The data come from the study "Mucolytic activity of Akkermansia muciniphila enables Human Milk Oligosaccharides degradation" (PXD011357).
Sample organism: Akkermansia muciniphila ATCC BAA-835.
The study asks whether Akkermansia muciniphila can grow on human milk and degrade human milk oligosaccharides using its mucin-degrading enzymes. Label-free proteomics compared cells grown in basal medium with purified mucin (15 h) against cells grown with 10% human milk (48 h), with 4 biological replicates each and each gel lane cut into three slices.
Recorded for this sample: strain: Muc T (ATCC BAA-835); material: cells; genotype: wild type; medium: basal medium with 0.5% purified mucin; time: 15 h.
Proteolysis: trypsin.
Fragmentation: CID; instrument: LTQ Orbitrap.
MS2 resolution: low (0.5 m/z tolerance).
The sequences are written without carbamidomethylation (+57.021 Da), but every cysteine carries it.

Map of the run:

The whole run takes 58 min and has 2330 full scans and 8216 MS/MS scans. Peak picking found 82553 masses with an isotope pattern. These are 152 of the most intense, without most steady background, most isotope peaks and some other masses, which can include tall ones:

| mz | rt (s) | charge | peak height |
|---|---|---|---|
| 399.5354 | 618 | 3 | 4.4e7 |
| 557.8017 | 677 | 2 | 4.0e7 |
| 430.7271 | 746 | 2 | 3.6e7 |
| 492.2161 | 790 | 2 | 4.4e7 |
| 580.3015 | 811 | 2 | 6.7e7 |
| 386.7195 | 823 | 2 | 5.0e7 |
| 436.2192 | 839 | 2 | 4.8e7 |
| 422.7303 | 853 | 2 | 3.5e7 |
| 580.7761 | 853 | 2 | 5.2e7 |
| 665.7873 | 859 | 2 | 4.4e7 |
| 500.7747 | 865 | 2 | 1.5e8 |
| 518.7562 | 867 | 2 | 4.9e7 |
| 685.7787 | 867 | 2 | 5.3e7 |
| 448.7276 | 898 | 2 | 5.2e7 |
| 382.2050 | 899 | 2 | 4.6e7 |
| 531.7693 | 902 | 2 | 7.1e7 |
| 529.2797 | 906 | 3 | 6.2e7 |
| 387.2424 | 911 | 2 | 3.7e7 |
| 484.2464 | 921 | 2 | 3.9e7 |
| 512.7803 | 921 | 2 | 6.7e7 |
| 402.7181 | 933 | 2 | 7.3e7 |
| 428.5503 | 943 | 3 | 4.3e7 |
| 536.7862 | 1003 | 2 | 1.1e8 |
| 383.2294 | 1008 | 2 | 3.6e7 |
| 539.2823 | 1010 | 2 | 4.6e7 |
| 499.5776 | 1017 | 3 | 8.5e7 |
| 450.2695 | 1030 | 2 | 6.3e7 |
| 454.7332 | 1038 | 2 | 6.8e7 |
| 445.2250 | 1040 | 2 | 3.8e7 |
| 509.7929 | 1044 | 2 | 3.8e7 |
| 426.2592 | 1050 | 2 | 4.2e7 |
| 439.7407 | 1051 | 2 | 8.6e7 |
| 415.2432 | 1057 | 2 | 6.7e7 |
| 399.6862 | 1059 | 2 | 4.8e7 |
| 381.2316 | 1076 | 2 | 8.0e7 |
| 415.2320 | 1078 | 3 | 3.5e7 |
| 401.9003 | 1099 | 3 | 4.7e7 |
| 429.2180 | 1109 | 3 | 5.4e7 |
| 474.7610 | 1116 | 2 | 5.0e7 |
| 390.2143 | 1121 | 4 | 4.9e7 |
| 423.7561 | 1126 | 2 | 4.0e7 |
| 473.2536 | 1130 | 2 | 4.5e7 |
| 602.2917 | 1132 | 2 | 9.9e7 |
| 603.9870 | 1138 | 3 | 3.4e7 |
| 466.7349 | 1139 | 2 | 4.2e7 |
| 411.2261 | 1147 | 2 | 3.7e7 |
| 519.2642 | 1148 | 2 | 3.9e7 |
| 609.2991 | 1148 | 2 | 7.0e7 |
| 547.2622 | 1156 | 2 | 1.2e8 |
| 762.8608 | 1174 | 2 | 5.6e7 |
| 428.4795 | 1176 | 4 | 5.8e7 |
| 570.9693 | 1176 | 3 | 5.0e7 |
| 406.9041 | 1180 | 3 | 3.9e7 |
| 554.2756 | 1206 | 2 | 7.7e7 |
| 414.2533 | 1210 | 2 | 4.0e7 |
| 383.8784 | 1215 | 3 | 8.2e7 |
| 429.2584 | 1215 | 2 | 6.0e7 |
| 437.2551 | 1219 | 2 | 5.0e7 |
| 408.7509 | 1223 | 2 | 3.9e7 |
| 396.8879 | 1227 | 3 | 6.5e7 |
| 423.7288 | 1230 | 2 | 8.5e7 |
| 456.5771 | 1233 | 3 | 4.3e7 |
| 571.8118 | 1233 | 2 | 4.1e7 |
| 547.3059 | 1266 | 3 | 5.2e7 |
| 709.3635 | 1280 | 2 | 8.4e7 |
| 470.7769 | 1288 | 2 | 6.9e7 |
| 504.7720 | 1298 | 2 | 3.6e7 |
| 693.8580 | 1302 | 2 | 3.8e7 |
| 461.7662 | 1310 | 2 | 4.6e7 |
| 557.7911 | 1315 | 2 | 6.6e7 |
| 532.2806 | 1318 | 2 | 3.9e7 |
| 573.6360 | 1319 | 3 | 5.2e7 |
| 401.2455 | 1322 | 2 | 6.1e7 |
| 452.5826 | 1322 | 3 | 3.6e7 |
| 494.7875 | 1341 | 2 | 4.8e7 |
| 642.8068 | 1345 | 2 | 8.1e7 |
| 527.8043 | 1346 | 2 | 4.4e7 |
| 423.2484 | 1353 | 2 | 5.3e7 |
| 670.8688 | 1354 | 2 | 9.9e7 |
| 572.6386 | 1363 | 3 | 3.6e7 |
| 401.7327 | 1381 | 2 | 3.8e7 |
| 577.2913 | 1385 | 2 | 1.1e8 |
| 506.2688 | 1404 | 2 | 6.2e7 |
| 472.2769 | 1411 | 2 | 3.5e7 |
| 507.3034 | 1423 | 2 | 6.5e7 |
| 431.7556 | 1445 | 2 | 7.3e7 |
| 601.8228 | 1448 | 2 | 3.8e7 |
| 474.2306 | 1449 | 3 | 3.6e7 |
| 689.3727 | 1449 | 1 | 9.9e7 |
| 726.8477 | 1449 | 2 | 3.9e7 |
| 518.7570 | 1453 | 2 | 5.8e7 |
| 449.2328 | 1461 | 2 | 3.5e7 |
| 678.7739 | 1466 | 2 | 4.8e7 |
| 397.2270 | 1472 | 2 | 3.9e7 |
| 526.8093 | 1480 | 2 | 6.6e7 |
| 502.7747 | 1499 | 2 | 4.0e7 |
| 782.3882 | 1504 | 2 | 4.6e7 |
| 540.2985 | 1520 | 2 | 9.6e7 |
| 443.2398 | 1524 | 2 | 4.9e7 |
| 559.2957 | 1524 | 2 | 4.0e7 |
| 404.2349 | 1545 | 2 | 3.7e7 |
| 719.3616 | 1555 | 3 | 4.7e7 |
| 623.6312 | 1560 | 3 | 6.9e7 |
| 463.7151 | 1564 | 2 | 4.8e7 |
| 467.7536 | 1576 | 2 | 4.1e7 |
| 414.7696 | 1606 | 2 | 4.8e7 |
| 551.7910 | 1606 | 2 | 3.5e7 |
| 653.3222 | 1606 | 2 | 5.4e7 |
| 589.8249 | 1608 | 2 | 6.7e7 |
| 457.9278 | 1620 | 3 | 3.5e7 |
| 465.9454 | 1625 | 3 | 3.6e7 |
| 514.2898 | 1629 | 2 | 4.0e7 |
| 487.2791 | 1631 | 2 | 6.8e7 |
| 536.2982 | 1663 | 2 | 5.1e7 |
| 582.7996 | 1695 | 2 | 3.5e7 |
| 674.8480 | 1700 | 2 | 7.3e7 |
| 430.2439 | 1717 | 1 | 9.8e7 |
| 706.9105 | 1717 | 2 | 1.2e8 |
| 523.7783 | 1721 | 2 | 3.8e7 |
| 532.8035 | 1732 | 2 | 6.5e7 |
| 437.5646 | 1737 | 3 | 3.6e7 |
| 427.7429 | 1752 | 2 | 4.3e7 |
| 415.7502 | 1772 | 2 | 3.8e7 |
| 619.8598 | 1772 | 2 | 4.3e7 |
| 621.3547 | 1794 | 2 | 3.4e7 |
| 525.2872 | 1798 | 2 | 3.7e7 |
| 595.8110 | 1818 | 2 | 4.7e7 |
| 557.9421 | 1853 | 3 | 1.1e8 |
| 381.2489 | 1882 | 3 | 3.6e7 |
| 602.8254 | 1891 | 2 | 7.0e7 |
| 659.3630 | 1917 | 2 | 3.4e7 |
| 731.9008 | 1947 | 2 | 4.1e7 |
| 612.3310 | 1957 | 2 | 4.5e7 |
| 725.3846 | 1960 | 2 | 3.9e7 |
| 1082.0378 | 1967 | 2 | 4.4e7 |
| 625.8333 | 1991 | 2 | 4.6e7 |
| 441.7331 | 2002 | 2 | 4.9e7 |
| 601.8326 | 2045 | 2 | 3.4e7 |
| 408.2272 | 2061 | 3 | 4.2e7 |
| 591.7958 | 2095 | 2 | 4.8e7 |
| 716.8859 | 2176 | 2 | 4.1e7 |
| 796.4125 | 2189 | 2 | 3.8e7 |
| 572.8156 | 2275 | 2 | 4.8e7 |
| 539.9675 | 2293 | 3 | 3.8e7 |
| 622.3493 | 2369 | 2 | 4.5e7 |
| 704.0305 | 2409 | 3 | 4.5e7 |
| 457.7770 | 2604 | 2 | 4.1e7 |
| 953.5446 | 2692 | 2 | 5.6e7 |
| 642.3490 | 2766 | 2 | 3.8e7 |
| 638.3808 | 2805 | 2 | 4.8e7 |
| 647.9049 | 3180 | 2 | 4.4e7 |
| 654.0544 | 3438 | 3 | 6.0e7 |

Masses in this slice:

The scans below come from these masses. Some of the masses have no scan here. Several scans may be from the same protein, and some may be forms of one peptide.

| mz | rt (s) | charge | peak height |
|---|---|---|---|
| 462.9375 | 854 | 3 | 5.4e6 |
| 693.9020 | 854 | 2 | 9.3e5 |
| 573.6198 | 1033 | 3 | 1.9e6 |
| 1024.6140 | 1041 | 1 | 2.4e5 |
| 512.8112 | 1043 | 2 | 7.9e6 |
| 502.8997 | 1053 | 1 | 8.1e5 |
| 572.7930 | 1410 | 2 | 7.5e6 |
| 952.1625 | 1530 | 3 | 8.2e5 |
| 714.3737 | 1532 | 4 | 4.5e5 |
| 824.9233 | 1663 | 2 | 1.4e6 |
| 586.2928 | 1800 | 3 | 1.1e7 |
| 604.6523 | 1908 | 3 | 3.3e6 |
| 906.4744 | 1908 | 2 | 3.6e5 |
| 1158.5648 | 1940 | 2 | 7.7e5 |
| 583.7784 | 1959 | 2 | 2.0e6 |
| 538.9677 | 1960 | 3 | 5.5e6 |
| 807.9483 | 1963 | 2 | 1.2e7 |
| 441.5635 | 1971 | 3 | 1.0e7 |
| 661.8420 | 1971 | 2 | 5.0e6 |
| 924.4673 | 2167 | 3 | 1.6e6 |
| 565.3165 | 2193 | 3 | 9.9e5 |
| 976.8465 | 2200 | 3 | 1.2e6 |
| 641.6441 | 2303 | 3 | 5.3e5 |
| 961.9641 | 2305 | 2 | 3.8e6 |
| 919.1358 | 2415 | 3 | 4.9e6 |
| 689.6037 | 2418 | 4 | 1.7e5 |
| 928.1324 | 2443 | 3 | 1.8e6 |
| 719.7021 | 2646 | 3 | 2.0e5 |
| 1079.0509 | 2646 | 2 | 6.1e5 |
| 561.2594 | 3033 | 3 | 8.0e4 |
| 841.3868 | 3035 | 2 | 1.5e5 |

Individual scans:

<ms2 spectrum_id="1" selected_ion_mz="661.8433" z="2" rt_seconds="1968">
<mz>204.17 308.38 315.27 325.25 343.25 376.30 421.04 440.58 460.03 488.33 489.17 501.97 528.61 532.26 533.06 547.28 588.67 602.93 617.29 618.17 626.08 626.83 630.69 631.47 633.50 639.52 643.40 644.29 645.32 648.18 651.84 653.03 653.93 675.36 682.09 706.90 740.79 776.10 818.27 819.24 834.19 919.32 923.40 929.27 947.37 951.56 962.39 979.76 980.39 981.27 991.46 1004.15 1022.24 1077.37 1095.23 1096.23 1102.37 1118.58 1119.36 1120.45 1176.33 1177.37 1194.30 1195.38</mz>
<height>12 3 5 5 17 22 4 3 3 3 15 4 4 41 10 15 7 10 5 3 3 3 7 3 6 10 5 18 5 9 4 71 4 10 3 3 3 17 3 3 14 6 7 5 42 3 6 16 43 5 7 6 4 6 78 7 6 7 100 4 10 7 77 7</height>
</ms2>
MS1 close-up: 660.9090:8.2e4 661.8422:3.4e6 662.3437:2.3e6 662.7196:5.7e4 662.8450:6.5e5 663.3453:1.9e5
Peak annotations:
y2 +GK	204.17
y4 +GD	376.30
y5 +I	489.17
y6 +W	675.36
y7 +T	776.10
y8 +F	923.40
y9 +G	980.39
y10 +D	1095.23
y11 +V	1194.30
b3 +KVD	343.25
b5 +GF	547.28
b6 +T	648.18
b7 +W	834.19
b8 +I	947.37
b10 +GD	1119.36
b11 +G	1176.33
y9-H2O	962.39
y10-H2O	1077.37
b8-H2O	929.27
b10-NH3	1102.37
p-H2O²⁺	653.03
y9+i	981.27
y10+i	1096.23
b10+i	1120.45
y11+i	1195.38
Best hit: KVDGFTWIGDGK [99%]
Protein: DNA-directed RNA polymerase subunit beta (rpoB, B2UQY2)

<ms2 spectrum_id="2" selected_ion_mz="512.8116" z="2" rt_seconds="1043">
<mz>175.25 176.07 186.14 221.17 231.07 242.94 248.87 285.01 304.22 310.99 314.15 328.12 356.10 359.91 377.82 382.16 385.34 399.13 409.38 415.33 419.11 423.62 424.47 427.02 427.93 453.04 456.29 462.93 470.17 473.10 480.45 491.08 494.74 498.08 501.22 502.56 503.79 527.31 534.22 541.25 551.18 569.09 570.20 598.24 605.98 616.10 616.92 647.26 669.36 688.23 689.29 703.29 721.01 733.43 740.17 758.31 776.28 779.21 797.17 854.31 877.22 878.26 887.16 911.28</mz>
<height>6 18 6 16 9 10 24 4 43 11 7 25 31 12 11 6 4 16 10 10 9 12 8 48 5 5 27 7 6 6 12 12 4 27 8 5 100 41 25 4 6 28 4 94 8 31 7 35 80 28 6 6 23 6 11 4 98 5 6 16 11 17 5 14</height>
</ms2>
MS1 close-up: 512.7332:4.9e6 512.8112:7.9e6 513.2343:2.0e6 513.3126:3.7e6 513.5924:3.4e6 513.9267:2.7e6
Peak annotations:
y5	527.31
y6 +A	598.24
y7 +A	669.36
y8 +A	740.17
y9 +G	797.17
y10 +G	854.31
y11 +G	911.28
b4	285.01
b5 +A	356.10
b6 +A	427.02
b7 +A	498.08
b8 +A	569.09
b10 +PI	779.21
b11 +V	878.26
b8-H2O	551.18
a5	328.12
a7	470.17
y9²⁺ or a6	399.13
y4 or y11²⁺	456.29
p-H2O²⁺	503.79
b6+i	427.93
b8+i	570.20
Best hit: LGGGAAAAPIVK [99%]
Protein: Peptidoglycan glycosyltransferase (Amuc_0514, B2UNY2)

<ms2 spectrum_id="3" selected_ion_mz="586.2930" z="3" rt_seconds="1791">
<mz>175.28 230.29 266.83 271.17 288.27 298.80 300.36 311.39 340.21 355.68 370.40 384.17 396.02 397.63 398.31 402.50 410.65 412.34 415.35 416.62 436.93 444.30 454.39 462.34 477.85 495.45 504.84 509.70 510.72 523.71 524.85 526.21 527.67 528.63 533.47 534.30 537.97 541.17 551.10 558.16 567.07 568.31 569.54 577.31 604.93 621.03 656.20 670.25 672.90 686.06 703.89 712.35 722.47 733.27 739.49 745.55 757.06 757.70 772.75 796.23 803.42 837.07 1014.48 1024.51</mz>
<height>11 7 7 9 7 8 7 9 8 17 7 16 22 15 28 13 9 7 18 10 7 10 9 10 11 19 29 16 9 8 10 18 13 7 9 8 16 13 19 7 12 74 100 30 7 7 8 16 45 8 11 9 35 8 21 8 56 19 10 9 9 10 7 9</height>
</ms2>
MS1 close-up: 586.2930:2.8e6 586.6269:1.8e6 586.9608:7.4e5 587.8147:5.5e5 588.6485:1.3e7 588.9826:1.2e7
Peak annotations:
y1 +R	175.28
y12²⁺	672.90
y13²⁺ +V	722.47
y15³⁺ +GA	524.85
b9²⁺	384.17
Best hit: ANGAVPGVTDFSHTLDR [30%]; alternatively something unlisted [70%]
Protein: Tetratricopeptide TPR_2 repeat protein (Amuc_0544, B2UP12), if the peptide is right

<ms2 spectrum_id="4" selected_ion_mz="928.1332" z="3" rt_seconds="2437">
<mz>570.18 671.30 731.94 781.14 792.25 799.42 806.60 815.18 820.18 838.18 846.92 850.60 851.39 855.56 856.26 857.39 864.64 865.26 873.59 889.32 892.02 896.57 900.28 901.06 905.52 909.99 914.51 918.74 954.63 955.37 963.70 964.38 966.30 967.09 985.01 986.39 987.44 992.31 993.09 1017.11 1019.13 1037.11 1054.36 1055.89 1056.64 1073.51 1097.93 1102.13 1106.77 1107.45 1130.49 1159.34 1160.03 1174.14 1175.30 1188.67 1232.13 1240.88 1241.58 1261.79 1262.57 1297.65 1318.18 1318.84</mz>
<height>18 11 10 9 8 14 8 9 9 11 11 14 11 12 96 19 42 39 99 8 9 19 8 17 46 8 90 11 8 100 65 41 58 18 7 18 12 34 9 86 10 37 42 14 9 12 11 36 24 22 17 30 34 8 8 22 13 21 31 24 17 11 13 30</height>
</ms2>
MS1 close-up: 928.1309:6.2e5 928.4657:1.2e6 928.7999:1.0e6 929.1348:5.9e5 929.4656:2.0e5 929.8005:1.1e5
Peak annotations:
y4	570.18
y5 +T	671.30
y6 +Q	799.42
y7 +G	856.26
y8 +V	955.37
y9 +V	1054.36
y15²⁺	873.59
y17²⁺ +GE	966.30
y18²⁺ +T	1017.11
y19²⁺ +L	1073.51
y20²⁺ +G	1102.13
y21²⁺ +D	1160.03
y22²⁺ +Y	1241.58
y23²⁺ +L	1297.65
b15²⁺	815.18
b16²⁺ +V	864.64
b17²⁺ +V	914.51
b18²⁺ +V	963.70
b19²⁺ +G	992.31
b21²⁺ +QT	1106.77
b22²⁺ +Y	1188.67
b24²⁺ +M(+15.99)L	1318.84
y6-H2O	781.14
y7-H2O	838.18
b17-H2O²⁺	905.52
b21-H2O²⁺	1097.93
y7+i	857.39
Best hit: STLYDGLTGEPFHNPVVVGQTYM(+15.99)LK [99%]
Protein: DNA-directed RNA polymerase subunit beta (rpoB, B2UQY2)

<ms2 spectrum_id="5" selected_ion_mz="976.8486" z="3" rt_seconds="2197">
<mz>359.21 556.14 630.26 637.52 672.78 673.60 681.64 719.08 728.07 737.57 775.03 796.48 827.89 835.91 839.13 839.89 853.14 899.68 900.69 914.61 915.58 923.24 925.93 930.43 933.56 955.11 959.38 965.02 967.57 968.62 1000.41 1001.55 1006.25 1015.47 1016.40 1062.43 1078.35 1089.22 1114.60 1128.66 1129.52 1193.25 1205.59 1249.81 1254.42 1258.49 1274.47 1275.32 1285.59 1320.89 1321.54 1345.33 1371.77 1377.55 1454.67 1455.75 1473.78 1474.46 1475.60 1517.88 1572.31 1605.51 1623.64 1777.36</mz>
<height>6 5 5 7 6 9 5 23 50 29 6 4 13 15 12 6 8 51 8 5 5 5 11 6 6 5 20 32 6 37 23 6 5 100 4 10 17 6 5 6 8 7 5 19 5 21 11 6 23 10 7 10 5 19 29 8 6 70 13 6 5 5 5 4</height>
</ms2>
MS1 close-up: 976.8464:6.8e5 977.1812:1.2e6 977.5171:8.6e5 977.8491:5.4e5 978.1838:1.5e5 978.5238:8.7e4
Peak annotations:
y10	1000.41
y11 +E	1129.52
y14 +PVE	1454.67
y14²⁺	728.07
y16²⁺ +AE	827.89
y18²⁺ +PV	925.93
b10	1078.35
b12 +PV	1274.47
b13 +A	1345.33
b13²⁺	673.60
b14 +E	1474.46
b14²⁺	737.57
b16²⁺ +PV	835.91
b18²⁺ +EE	965.02
b19²⁺ +T	1015.47
b21²⁺ +PE	1128.66
b25²⁺	1285.59
b26²⁺ +A	1320.89
b27²⁺ +L	1377.55
b23-H2O²⁺	1205.59
y14-H2O²⁺ or y14-NH3²⁺	719.08
b24²⁺ or y24-H2O²⁺	1249.81
y12 or y24²⁺	1258.49
y10+i	1001.55
b12+i	1275.32
y14+i	1455.75
b14+i	1475.60
Best hit: AIIDPPKDDIPVAEPVEETPETAAAALR [99%]
Protein: Peptidoglycan glycosyltransferase (Amuc_0514, B2UNY2)

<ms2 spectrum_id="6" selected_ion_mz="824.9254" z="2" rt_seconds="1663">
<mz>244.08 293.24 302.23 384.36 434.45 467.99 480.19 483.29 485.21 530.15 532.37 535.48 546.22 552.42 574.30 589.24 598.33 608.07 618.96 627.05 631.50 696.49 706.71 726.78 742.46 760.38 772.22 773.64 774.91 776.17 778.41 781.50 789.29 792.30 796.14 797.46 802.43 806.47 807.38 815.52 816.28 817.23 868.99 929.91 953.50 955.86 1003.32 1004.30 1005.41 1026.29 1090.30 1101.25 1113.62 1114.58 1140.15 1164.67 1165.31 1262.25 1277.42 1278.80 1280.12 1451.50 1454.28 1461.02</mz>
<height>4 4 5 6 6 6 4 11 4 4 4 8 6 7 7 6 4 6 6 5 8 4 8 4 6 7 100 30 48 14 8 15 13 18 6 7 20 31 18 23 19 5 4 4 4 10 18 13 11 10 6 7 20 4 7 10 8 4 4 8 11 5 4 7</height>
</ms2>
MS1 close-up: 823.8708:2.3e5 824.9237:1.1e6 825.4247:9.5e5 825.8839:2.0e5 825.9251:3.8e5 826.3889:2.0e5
Peak annotations: no ion series assigned
Best hit: not identified

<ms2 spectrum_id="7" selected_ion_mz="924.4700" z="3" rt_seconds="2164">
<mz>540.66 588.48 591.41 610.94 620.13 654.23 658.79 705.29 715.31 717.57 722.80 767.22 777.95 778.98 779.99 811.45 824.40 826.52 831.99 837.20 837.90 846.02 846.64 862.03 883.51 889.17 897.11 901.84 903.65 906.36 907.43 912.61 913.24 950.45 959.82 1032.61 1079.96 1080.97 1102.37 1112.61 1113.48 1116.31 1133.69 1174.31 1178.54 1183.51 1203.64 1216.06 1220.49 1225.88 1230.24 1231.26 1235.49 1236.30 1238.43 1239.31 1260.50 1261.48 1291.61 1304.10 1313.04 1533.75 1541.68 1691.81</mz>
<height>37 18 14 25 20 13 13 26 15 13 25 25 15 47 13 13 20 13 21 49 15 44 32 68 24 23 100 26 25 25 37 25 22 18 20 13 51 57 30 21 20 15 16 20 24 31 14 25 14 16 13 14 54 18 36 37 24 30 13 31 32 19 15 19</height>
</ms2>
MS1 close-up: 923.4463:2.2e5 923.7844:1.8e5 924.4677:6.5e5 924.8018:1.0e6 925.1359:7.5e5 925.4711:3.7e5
Peak annotations:
y5	620.13
y9²⁺	540.66
y10²⁺ +T	591.41
y11 +G	1238.43
b6	705.29
b11	1220.49
b11²⁺	610.94
b14 +LEA	1533.75
b16 +GT	1691.81
b16²⁺	846.02
b18²⁺ +PE	959.82
b21²⁺ +SFN	1133.69
b24²⁺ +VLM(+15.99)	1313.04
b10-NH3	1102.37
b18-H2O²⁺	950.45
b24-H2O²⁺	1304.10
y20³⁺ or b13-H2O²⁺	722.80
y6 or b14²⁺	767.22
y22²⁺ or b22²⁺	1183.51
b23²⁺ or y23-H2O²⁺	1239.31
Best hit: IYESIVKGDNTLEAGTPESFNVLM(+15.99)K [99%]
Protein: DNA-directed RNA polymerase subunit beta (rpoB, B2UQY2)

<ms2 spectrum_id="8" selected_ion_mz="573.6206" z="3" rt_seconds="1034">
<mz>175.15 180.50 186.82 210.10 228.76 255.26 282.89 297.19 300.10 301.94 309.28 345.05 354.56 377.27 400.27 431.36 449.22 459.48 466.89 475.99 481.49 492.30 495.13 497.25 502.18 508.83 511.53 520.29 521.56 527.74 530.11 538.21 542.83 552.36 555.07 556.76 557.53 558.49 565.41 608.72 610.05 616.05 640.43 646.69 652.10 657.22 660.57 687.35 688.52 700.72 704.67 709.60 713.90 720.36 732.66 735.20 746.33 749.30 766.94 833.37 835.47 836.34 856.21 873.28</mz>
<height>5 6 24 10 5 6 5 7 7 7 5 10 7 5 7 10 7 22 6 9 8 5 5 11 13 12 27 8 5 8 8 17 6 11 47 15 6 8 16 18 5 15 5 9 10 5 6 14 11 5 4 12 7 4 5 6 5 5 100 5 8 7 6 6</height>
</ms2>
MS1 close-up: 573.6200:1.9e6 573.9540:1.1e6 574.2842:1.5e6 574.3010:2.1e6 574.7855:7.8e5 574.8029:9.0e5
Peak annotations:
y6²⁺	345.05
y9²⁺ +TVD	502.18
y12²⁺ +AVE	652.10
y13²⁺ +D	709.60
y14²⁺ +D	766.94
y15³⁺ +E	555.07
Best hit: GEDDAVETVDLGDKKK [65%]; alternatively something unlisted [35%]
Protein: Peptidoglycan glycosyltransferase (Amuc_0514, B2UNY2), if the peptide is right

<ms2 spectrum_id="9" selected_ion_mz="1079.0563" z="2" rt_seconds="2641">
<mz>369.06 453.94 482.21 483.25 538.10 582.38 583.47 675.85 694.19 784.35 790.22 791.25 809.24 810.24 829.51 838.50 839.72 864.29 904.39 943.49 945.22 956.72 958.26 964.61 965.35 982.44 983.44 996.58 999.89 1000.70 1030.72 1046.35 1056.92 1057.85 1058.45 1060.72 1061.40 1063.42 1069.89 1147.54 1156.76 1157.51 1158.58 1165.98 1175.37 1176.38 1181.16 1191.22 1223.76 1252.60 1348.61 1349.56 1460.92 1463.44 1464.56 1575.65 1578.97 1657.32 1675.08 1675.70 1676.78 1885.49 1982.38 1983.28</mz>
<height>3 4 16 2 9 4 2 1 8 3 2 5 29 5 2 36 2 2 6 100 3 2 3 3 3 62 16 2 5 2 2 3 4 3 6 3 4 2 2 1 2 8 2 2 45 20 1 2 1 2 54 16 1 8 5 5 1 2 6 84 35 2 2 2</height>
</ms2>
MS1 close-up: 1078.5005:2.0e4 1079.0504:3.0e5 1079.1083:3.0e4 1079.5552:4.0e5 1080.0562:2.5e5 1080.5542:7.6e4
Peak annotations:
y4	582.38
y6 +SD	784.35
y8 +PT	982.44
y12	1348.61
y13 +D	1463.44
y15 +PD	1675.70
y15²⁺	838.50
y17²⁺ +PI	943.49
y18²⁺ +L	999.89
b4	369.06
b5 +I	482.21
b7 +PD	694.19
b8 +D	809.24
b12	1175.37
b16	1575.65
y8-NH3	965.35
y9-H2O	1063.42
b8-H2O	791.25
b10-H2O	945.22
b11-H2O	1058.45
b12-H2O	1157.51
b5+i	483.25
y4+i	583.47
b8+i	810.24
y8+i	983.44
b12-H2O+i	1158.58
b12+i	1176.38
y12+i	1349.56
y13+i	1464.56
y15+i	1676.78
Best hit: TGLPIPDDPGLVPTSDYMIR [98%]
Protein: Peptidoglycan glycosyltransferase (Amuc_0514, B2UNY2)

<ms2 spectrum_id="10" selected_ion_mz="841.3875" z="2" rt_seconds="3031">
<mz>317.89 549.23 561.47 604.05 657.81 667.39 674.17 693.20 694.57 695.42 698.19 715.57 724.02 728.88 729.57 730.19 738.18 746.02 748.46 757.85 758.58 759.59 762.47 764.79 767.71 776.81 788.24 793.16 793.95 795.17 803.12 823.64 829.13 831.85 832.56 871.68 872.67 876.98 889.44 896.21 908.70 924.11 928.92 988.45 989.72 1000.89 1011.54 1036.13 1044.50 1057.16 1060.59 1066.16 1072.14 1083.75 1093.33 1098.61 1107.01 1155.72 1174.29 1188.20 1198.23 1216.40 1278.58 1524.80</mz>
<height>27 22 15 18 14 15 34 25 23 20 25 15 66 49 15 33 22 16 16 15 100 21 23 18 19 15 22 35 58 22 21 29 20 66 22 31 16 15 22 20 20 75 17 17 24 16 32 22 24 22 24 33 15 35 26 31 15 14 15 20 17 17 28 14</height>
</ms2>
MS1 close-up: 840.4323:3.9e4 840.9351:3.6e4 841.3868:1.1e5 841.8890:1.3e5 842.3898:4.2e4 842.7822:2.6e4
Peak annotations:
y7	889.44
y8 +F	1036.13
y9 +G	1093.33
b7	793.16
b8 +M	924.11
p-H2O²⁺	832.56
Best hit: LAWFAGFMPCDNPR [90%]
Protein: Peptidoglycan glycosyltransferase (Amuc_0514, B2UNY2)

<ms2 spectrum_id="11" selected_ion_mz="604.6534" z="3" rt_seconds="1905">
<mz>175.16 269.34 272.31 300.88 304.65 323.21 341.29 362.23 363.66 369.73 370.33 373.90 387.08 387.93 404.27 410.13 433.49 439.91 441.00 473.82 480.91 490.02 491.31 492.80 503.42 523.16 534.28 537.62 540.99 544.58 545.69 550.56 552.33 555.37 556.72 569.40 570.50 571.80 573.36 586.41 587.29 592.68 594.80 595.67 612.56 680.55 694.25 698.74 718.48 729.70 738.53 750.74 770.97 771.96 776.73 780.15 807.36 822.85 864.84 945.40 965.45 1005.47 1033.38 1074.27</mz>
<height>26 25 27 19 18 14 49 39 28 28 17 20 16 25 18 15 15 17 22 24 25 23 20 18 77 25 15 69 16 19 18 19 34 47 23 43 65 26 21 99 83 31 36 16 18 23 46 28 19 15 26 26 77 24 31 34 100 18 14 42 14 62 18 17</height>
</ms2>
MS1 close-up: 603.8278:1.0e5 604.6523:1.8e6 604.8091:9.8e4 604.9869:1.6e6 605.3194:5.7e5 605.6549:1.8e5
Peak annotations:
y1 +R	175.16
y2 +P	272.31
y6	738.53
y6²⁺	369.73
y9 +PGL	1005.47
y9²⁺	503.42
y12²⁺ +DYI	698.74
b6	694.25
b7 +I	807.36
b7²⁺	404.27
b10²⁺ +PGL	537.62
b11²⁺ +P	586.41
b14²⁺ +QQI	770.97
Best hit: RGDSDYIPGLPQQIPR [99%]
Protein: Peptidoglycan glycosyltransferase (Amuc_0514, B2UNY2)

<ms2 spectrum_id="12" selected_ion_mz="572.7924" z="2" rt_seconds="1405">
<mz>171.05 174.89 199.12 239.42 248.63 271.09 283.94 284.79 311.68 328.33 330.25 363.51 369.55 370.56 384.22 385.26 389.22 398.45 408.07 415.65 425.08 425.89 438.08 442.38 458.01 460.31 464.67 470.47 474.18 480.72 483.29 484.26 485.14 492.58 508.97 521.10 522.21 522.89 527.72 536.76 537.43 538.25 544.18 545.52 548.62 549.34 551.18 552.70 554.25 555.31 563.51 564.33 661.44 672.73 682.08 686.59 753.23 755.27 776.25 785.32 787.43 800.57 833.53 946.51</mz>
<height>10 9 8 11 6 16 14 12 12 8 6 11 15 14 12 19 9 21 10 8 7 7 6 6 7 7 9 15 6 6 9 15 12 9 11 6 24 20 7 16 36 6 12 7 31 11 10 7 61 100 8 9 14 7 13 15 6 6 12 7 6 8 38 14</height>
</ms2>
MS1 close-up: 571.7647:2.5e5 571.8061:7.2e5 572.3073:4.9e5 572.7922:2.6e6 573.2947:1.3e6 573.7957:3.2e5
Peak annotations:
y4	548.62
y5 +I	661.44
y6 +D	776.25
y7 +G	833.53
y8 +L	946.51
b2 +TP	199.12
b5 +LGD	484.26
a2	171.05
Best hit: TPLGDINCVR [99%]
Protein: Peptidoglycan glycosyltransferase (Amuc_0514, B2UNY2)

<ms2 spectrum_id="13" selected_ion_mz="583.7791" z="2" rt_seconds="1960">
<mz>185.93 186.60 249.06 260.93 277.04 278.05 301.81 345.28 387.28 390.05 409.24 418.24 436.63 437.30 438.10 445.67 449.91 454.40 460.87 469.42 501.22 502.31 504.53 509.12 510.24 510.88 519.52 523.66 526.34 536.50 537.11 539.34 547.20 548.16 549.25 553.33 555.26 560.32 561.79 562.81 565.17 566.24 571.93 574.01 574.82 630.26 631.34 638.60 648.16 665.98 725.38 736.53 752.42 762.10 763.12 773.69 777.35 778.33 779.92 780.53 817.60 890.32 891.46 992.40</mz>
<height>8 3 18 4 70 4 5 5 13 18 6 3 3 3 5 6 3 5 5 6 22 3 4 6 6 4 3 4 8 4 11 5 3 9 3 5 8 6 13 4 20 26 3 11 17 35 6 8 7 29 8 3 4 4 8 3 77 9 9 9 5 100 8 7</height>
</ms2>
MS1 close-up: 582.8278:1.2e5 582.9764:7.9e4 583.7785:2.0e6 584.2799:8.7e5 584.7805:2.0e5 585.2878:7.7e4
Peak annotations:
y3 +PDR	387.28
y4 +N	501.22
y5 +E	630.26
y6 +F	777.35
y7 +I	890.32
b2 +FE	277.04
b3 +I	390.05
b4 +F	537.11
b6 +EN	780.53
b8 +PD	992.40
b5-H2O	648.16
b6-NH3	763.12
a2	249.06
p-H2O²⁺	574.82
y4+i	502.31
y5+i	631.34
y6+i	778.33
y7+i	891.46
Best hit: FEIFENPDR [99%]
Protein: Peptidoglycan glycosyltransferase (Amuc_0514, B2UNY2)

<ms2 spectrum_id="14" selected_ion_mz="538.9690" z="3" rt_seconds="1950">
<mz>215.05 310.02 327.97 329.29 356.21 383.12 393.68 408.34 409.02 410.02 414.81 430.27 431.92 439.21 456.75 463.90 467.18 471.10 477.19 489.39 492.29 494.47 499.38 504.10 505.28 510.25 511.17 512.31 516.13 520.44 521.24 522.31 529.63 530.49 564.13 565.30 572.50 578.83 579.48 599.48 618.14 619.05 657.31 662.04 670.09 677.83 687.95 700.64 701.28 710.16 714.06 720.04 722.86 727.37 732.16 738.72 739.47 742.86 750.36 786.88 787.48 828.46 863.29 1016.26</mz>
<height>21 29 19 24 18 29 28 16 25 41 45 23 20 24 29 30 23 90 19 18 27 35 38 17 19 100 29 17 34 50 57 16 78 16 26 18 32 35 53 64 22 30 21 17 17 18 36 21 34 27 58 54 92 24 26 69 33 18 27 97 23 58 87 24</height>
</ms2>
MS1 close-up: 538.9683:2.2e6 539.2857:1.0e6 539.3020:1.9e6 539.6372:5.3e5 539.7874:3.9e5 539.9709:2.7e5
Peak annotations:
y5	471.10
y6 +Q	599.48
y7 +Q	727.37
y8 +T	828.46
y8²⁺	414.81
y10²⁺ +LV	521.24
y14²⁺	722.86
b8	787.48
b13²⁺	677.83
y4-H2O	356.21
Best hit: AVGPYSLVTQQPLGGK [99%]
Protein: DNA-directed RNA polymerase subunit beta (rpoB, B2UQY2)

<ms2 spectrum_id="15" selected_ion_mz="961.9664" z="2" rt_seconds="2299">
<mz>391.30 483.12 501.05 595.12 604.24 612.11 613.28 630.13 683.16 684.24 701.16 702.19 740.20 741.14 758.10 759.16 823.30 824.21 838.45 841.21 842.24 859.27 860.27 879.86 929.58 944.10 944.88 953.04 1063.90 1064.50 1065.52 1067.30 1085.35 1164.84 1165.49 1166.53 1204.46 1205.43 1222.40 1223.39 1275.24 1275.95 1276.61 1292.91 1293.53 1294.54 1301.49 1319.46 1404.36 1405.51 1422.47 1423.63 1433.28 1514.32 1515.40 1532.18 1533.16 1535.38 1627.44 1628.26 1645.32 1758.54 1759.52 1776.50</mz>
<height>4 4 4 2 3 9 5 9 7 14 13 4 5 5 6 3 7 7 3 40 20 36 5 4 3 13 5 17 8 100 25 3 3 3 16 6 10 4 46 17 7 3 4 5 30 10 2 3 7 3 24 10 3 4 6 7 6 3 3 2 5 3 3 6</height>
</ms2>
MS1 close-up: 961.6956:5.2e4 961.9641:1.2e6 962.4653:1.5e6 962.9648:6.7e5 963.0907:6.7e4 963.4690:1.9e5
Peak annotations:
y5	604.24
y7 +SF	838.45
y9 +PE	1064.50
y10 +T	1165.49
y11 +G	1222.40
y12 +A	1293.53
y13 +E	1422.47
b5	501.05
b6 +E	630.13
b7 +A	701.16
b8 +G	758.10
b9 +T	859.27
b11 +PE	1085.35
b13 +SF	1319.46
y11-H2O	1204.46
b5-H2O	483.12
b6-H2O	612.11
b7-H2O	683.16
b7-NH3	684.24
b8-H2O	740.20
b8-NH3	741.14
b9-H2O	841.21
b11-H2O	1067.30
b13-H2O	1301.49
p-H2O²⁺	953.04
b7+i	702.19
b8+i	759.16
b9+i	860.27
y9+i	1065.52
y10+i	1166.53
y11+i	1223.39
y12+i	1294.54
y13+i	1423.63
Best hit: GDNTLEAGTPESFNVLMK [99%]
Protein: DNA-directed RNA polymerase subunit beta (rpoB, B2UQY2)

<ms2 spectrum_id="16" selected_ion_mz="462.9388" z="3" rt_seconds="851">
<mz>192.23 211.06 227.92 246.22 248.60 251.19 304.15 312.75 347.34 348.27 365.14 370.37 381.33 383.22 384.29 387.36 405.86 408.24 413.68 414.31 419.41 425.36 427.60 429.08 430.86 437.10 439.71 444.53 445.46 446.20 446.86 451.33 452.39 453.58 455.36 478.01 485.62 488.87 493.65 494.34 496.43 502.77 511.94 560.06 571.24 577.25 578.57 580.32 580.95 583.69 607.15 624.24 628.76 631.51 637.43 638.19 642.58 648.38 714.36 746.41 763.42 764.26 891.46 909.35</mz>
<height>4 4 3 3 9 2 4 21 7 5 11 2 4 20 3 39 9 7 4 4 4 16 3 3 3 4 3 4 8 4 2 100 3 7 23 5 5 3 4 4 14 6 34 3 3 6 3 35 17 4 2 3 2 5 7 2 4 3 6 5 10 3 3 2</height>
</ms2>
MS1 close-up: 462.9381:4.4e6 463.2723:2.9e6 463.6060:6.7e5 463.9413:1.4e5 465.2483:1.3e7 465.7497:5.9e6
Peak annotations:
y2 +AR	246.22
y3 +H	383.22
y4 +I	496.43
y4²⁺	248.60
y5 +K	624.24
y5²⁺	312.75
y6²⁺ +D	370.37
y7²⁺ +A	405.86
y8²⁺ +V	455.36
y9²⁺ +L	511.94
y10²⁺ +H	580.32
y10³⁺	387.36
y11²⁺ +N	637.43
y11³⁺	425.36
b3 +LNH	365.14
b5 +LV	577.25
b6 +A	648.38
b7 +D	763.42
y3+i	384.29
b7+i	764.26
Best hit: LNHLVADKIHAR [99%]
Protein: DNA-directed RNA polymerase subunit beta (rpoB, B2UQY2)

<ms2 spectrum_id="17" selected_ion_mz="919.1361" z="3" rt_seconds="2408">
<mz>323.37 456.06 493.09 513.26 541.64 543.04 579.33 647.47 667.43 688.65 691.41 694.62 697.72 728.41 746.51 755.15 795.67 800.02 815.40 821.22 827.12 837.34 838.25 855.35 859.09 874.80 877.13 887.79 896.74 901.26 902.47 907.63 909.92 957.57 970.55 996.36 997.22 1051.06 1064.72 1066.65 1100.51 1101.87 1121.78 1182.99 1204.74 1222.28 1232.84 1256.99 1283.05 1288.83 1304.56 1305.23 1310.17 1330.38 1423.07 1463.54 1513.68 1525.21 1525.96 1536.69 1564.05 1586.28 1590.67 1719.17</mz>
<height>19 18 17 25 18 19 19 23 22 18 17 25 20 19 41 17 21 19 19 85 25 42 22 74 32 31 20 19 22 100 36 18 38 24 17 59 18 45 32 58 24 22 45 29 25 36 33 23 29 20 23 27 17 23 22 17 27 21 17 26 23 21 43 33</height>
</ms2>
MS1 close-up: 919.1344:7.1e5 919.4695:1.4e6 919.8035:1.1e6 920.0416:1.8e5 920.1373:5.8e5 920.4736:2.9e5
Relative to scan 15, the neutral mass is about 832.47 Da heavier. The peaks in common include that scan's y9 and y11. Moved by the same mass: scan 15's b8 to 1590.67 (b15 here).
Peak annotations:
y9	1064.72
y11 +GT	1222.28
y12²⁺ +A	647.47
y21³⁺	755.15
y23³⁺ +ES	827.12
b4	493.09
b12²⁺	667.43
b15 +EAG	1590.67
b15²⁺	795.67
b22²⁺	1182.99
b24²⁺ +LM	1305.23
b7-H2O	815.40
b16-H2O²⁺	837.34
Best hit: IYESIVKGDNTLEAGTPESFNVLMK [90%]
Protein: DNA-directed RNA polymerase subunit beta (rpoB, B2UQY2)

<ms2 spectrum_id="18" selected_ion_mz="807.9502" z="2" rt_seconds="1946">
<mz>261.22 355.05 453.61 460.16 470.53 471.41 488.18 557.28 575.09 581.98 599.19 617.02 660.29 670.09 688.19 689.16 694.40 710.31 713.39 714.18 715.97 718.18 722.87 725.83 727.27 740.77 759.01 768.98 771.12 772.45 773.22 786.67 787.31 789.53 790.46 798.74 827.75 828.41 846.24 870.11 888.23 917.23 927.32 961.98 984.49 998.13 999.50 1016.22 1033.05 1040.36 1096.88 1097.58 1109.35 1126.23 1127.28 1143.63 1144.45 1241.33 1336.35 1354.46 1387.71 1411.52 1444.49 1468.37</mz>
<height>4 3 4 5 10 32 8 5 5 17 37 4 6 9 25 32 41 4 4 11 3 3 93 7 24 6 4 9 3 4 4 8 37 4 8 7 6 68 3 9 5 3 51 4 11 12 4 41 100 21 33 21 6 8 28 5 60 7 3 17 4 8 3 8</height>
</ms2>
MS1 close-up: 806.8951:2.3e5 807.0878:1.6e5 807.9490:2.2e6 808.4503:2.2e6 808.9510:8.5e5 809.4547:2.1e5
Same neutral mass as scan 14, at another charge and at about the same time. Shared peaks include scan 14's b8, y5, y6, y7, y8 and y14²⁺.
Peak annotations:
y3 +GGK	261.22
y5 +PL	471.41
y6 +Q	599.19
y7 +Q	727.27
y8 +T	828.41
y9 +V	927.32
y10 +L	1040.36
y13 +PYS	1387.71
y13²⁺	694.40
y14 +G	1444.49
y14²⁺	722.87
y15²⁺ +V	772.45
b5	488.18
b6 +S	575.09
b7 +L	688.19
b8 +V	787.31
b9 +T	888.23
b10 +Q	1016.22
b11 +Q	1144.45
b12 +P	1241.33
b13 +L	1354.46
b14 +G	1411.52
b15 +G	1468.37
y7-NH3	710.31
y11-H2O	1109.35
b6-H2O	557.28
b7-H2O	670.09
b10-NH3	999.50
a5	460.16
a7	660.29
y11 or b11-NH3	1127.28
p-H2O²⁺	798.74
Best hit: AVGPYSLVTQQPLGGK [99%]
Protein: DNA-directed RNA polymerase subunit beta (rpoB, B2UQY2)

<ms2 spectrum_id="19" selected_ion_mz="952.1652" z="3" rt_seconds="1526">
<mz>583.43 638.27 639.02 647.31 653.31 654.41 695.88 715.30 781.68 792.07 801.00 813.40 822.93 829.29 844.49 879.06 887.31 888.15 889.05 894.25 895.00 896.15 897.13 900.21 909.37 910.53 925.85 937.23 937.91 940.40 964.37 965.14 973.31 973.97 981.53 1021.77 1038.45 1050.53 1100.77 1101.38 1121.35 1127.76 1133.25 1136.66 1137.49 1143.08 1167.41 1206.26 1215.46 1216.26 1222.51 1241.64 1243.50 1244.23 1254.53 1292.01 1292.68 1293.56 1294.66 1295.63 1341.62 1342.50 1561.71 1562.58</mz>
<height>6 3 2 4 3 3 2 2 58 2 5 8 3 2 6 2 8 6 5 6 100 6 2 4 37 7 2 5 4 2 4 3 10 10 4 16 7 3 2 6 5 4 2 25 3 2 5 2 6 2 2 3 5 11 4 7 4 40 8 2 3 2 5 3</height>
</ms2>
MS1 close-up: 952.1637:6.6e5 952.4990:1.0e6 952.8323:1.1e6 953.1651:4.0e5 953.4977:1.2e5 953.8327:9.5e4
Peak annotations:
y12	1254.53
y15 +PPL	1561.71
y15²⁺	781.68
y26²⁺	1243.50
y28²⁺ +PV	1341.62
y28³⁺	895.00
b9	813.40
b11 +PA	981.53
b14 +GPS	1222.51
b15²⁺ +A	647.31
b18²⁺ +PPL	801.00
b19²⁺ +S	844.49
b21²⁺ +EE	973.97
b25²⁺	1136.66
b27²⁺ +PL	1241.64
b28²⁺ +T	1292.01
y9 or y18²⁺	909.37
y21²⁺ or b22²⁺	1021.77
b15 or y27²⁺	1293.56
y15+i	1562.58
Best hit: ATPVGGSSRPAGPSAPPLSEEPSAAPLTPR [99%]
Protein: Peptidoglycan glycosyltransferase (Amuc_0514, B2UNY2)

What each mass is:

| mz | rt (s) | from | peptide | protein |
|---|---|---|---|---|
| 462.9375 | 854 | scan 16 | LNHLVADKIHAR | rpoB |
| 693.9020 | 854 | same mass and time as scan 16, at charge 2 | LNHLVADKIHAR | rpoB |
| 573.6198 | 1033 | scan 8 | GEDDAVETVDLGDKKK (uncertain) | Peptidoglycan glycosyltransferase (B2UNY2), if the peptide is right |
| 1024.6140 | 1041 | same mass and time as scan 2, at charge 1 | LGGGAAAAPIVK | Peptidoglycan glycosyltransferase (B2UNY2) |
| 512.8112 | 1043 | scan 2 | LGGGAAAAPIVK | Peptidoglycan glycosyltransferase (B2UNY2) |
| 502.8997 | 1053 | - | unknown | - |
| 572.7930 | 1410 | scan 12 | TPLGDINCVR | Peptidoglycan glycosyltransferase (B2UNY2) |
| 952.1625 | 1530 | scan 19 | ATPVGGSSRPAGPSAPPLSEEPSAAPLTPR | Peptidoglycan glycosyltransferase (B2UNY2) |
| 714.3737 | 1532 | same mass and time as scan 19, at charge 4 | ATPVGGSSRPAGPSAPPLSEEPSAAPLTPR | Peptidoglycan glycosyltransferase (B2UNY2) |
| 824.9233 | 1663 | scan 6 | unknown | - |
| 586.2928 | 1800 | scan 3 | ANGAVPGVTDFSHTLDR (only a guess) | Tetratricopeptide TPR_2 repeat protein (B2UP12), if the peptide is right |
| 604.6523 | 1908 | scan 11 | RGDSDYIPGLPQQIPR | Peptidoglycan glycosyltransferase (B2UNY2) |
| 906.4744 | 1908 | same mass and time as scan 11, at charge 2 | RGDSDYIPGLPQQIPR | Peptidoglycan glycosyltransferase (B2UNY2) |
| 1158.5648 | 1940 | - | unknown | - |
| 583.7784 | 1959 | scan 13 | FEIFENPDR | Peptidoglycan glycosyltransferase (B2UNY2) |
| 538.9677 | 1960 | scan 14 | AVGPYSLVTQQPLGGK | rpoB |
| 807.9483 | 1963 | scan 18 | AVGPYSLVTQQPLGGK | rpoB |
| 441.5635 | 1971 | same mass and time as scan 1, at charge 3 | KVDGFTWIGDGK | rpoB |
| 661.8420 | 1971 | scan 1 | KVDGFTWIGDGK | rpoB |
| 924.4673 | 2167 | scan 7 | IYESIVKGDNTLEAGTPESFNVLM(+15.99)K | rpoB |
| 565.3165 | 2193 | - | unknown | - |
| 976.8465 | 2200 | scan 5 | AIIDPPKDDIPVAEPVEETPETAAAALR | Peptidoglycan glycosyltransferase (B2UNY2) |
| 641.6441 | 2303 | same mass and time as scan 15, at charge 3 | GDNTLEAGTPESFNVLMK | rpoB |
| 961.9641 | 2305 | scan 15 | GDNTLEAGTPESFNVLMK | rpoB |
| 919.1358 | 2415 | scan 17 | IYESIVKGDNTLEAGTPESFNVLMK | rpoB |
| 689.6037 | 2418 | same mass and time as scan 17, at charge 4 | IYESIVKGDNTLEAGTPESFNVLMK | rpoB |
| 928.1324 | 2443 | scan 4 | STLYDGLTGEPFHNPVVVGQTYM(+15.99)LK | rpoB |
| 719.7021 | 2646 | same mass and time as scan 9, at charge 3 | TGLPIPDDPGLVPTSDYMIR | Peptidoglycan glycosyltransferase (B2UNY2) |
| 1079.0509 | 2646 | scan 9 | TGLPIPDDPGLVPTSDYMIR | Peptidoglycan glycosyltransferase (B2UNY2) |
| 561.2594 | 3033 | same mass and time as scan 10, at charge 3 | LAWFAGFMPCDNPR | Peptidoglycan glycosyltransferase (B2UNY2) |
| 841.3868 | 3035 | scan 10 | LAWFAGFMPCDNPR | Peptidoglycan glycosyltransferase (B2UNY2) |

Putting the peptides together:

- Scans 1, 4, 7, 14, 15, 16, 17 and 18: 6 peptides of DNA-directed RNA polymerase subunit beta (rpoB, B2UQY2). These scans cover residues 1120-1131, 1139-1191 and 1233-1257 of its 1312 residues.
- Scans 2, 5, 9, 10, 11, 12, 13 and 19: 8 peptides of Peptidoglycan glycosyltransferase (Amuc_0514, B2UNY2). These scans cover residues 157-165, 443-452, 487-506, 626-639, 654-665, 677-704 and 749-794 of its 822 residues. Scan 8 may belong here too.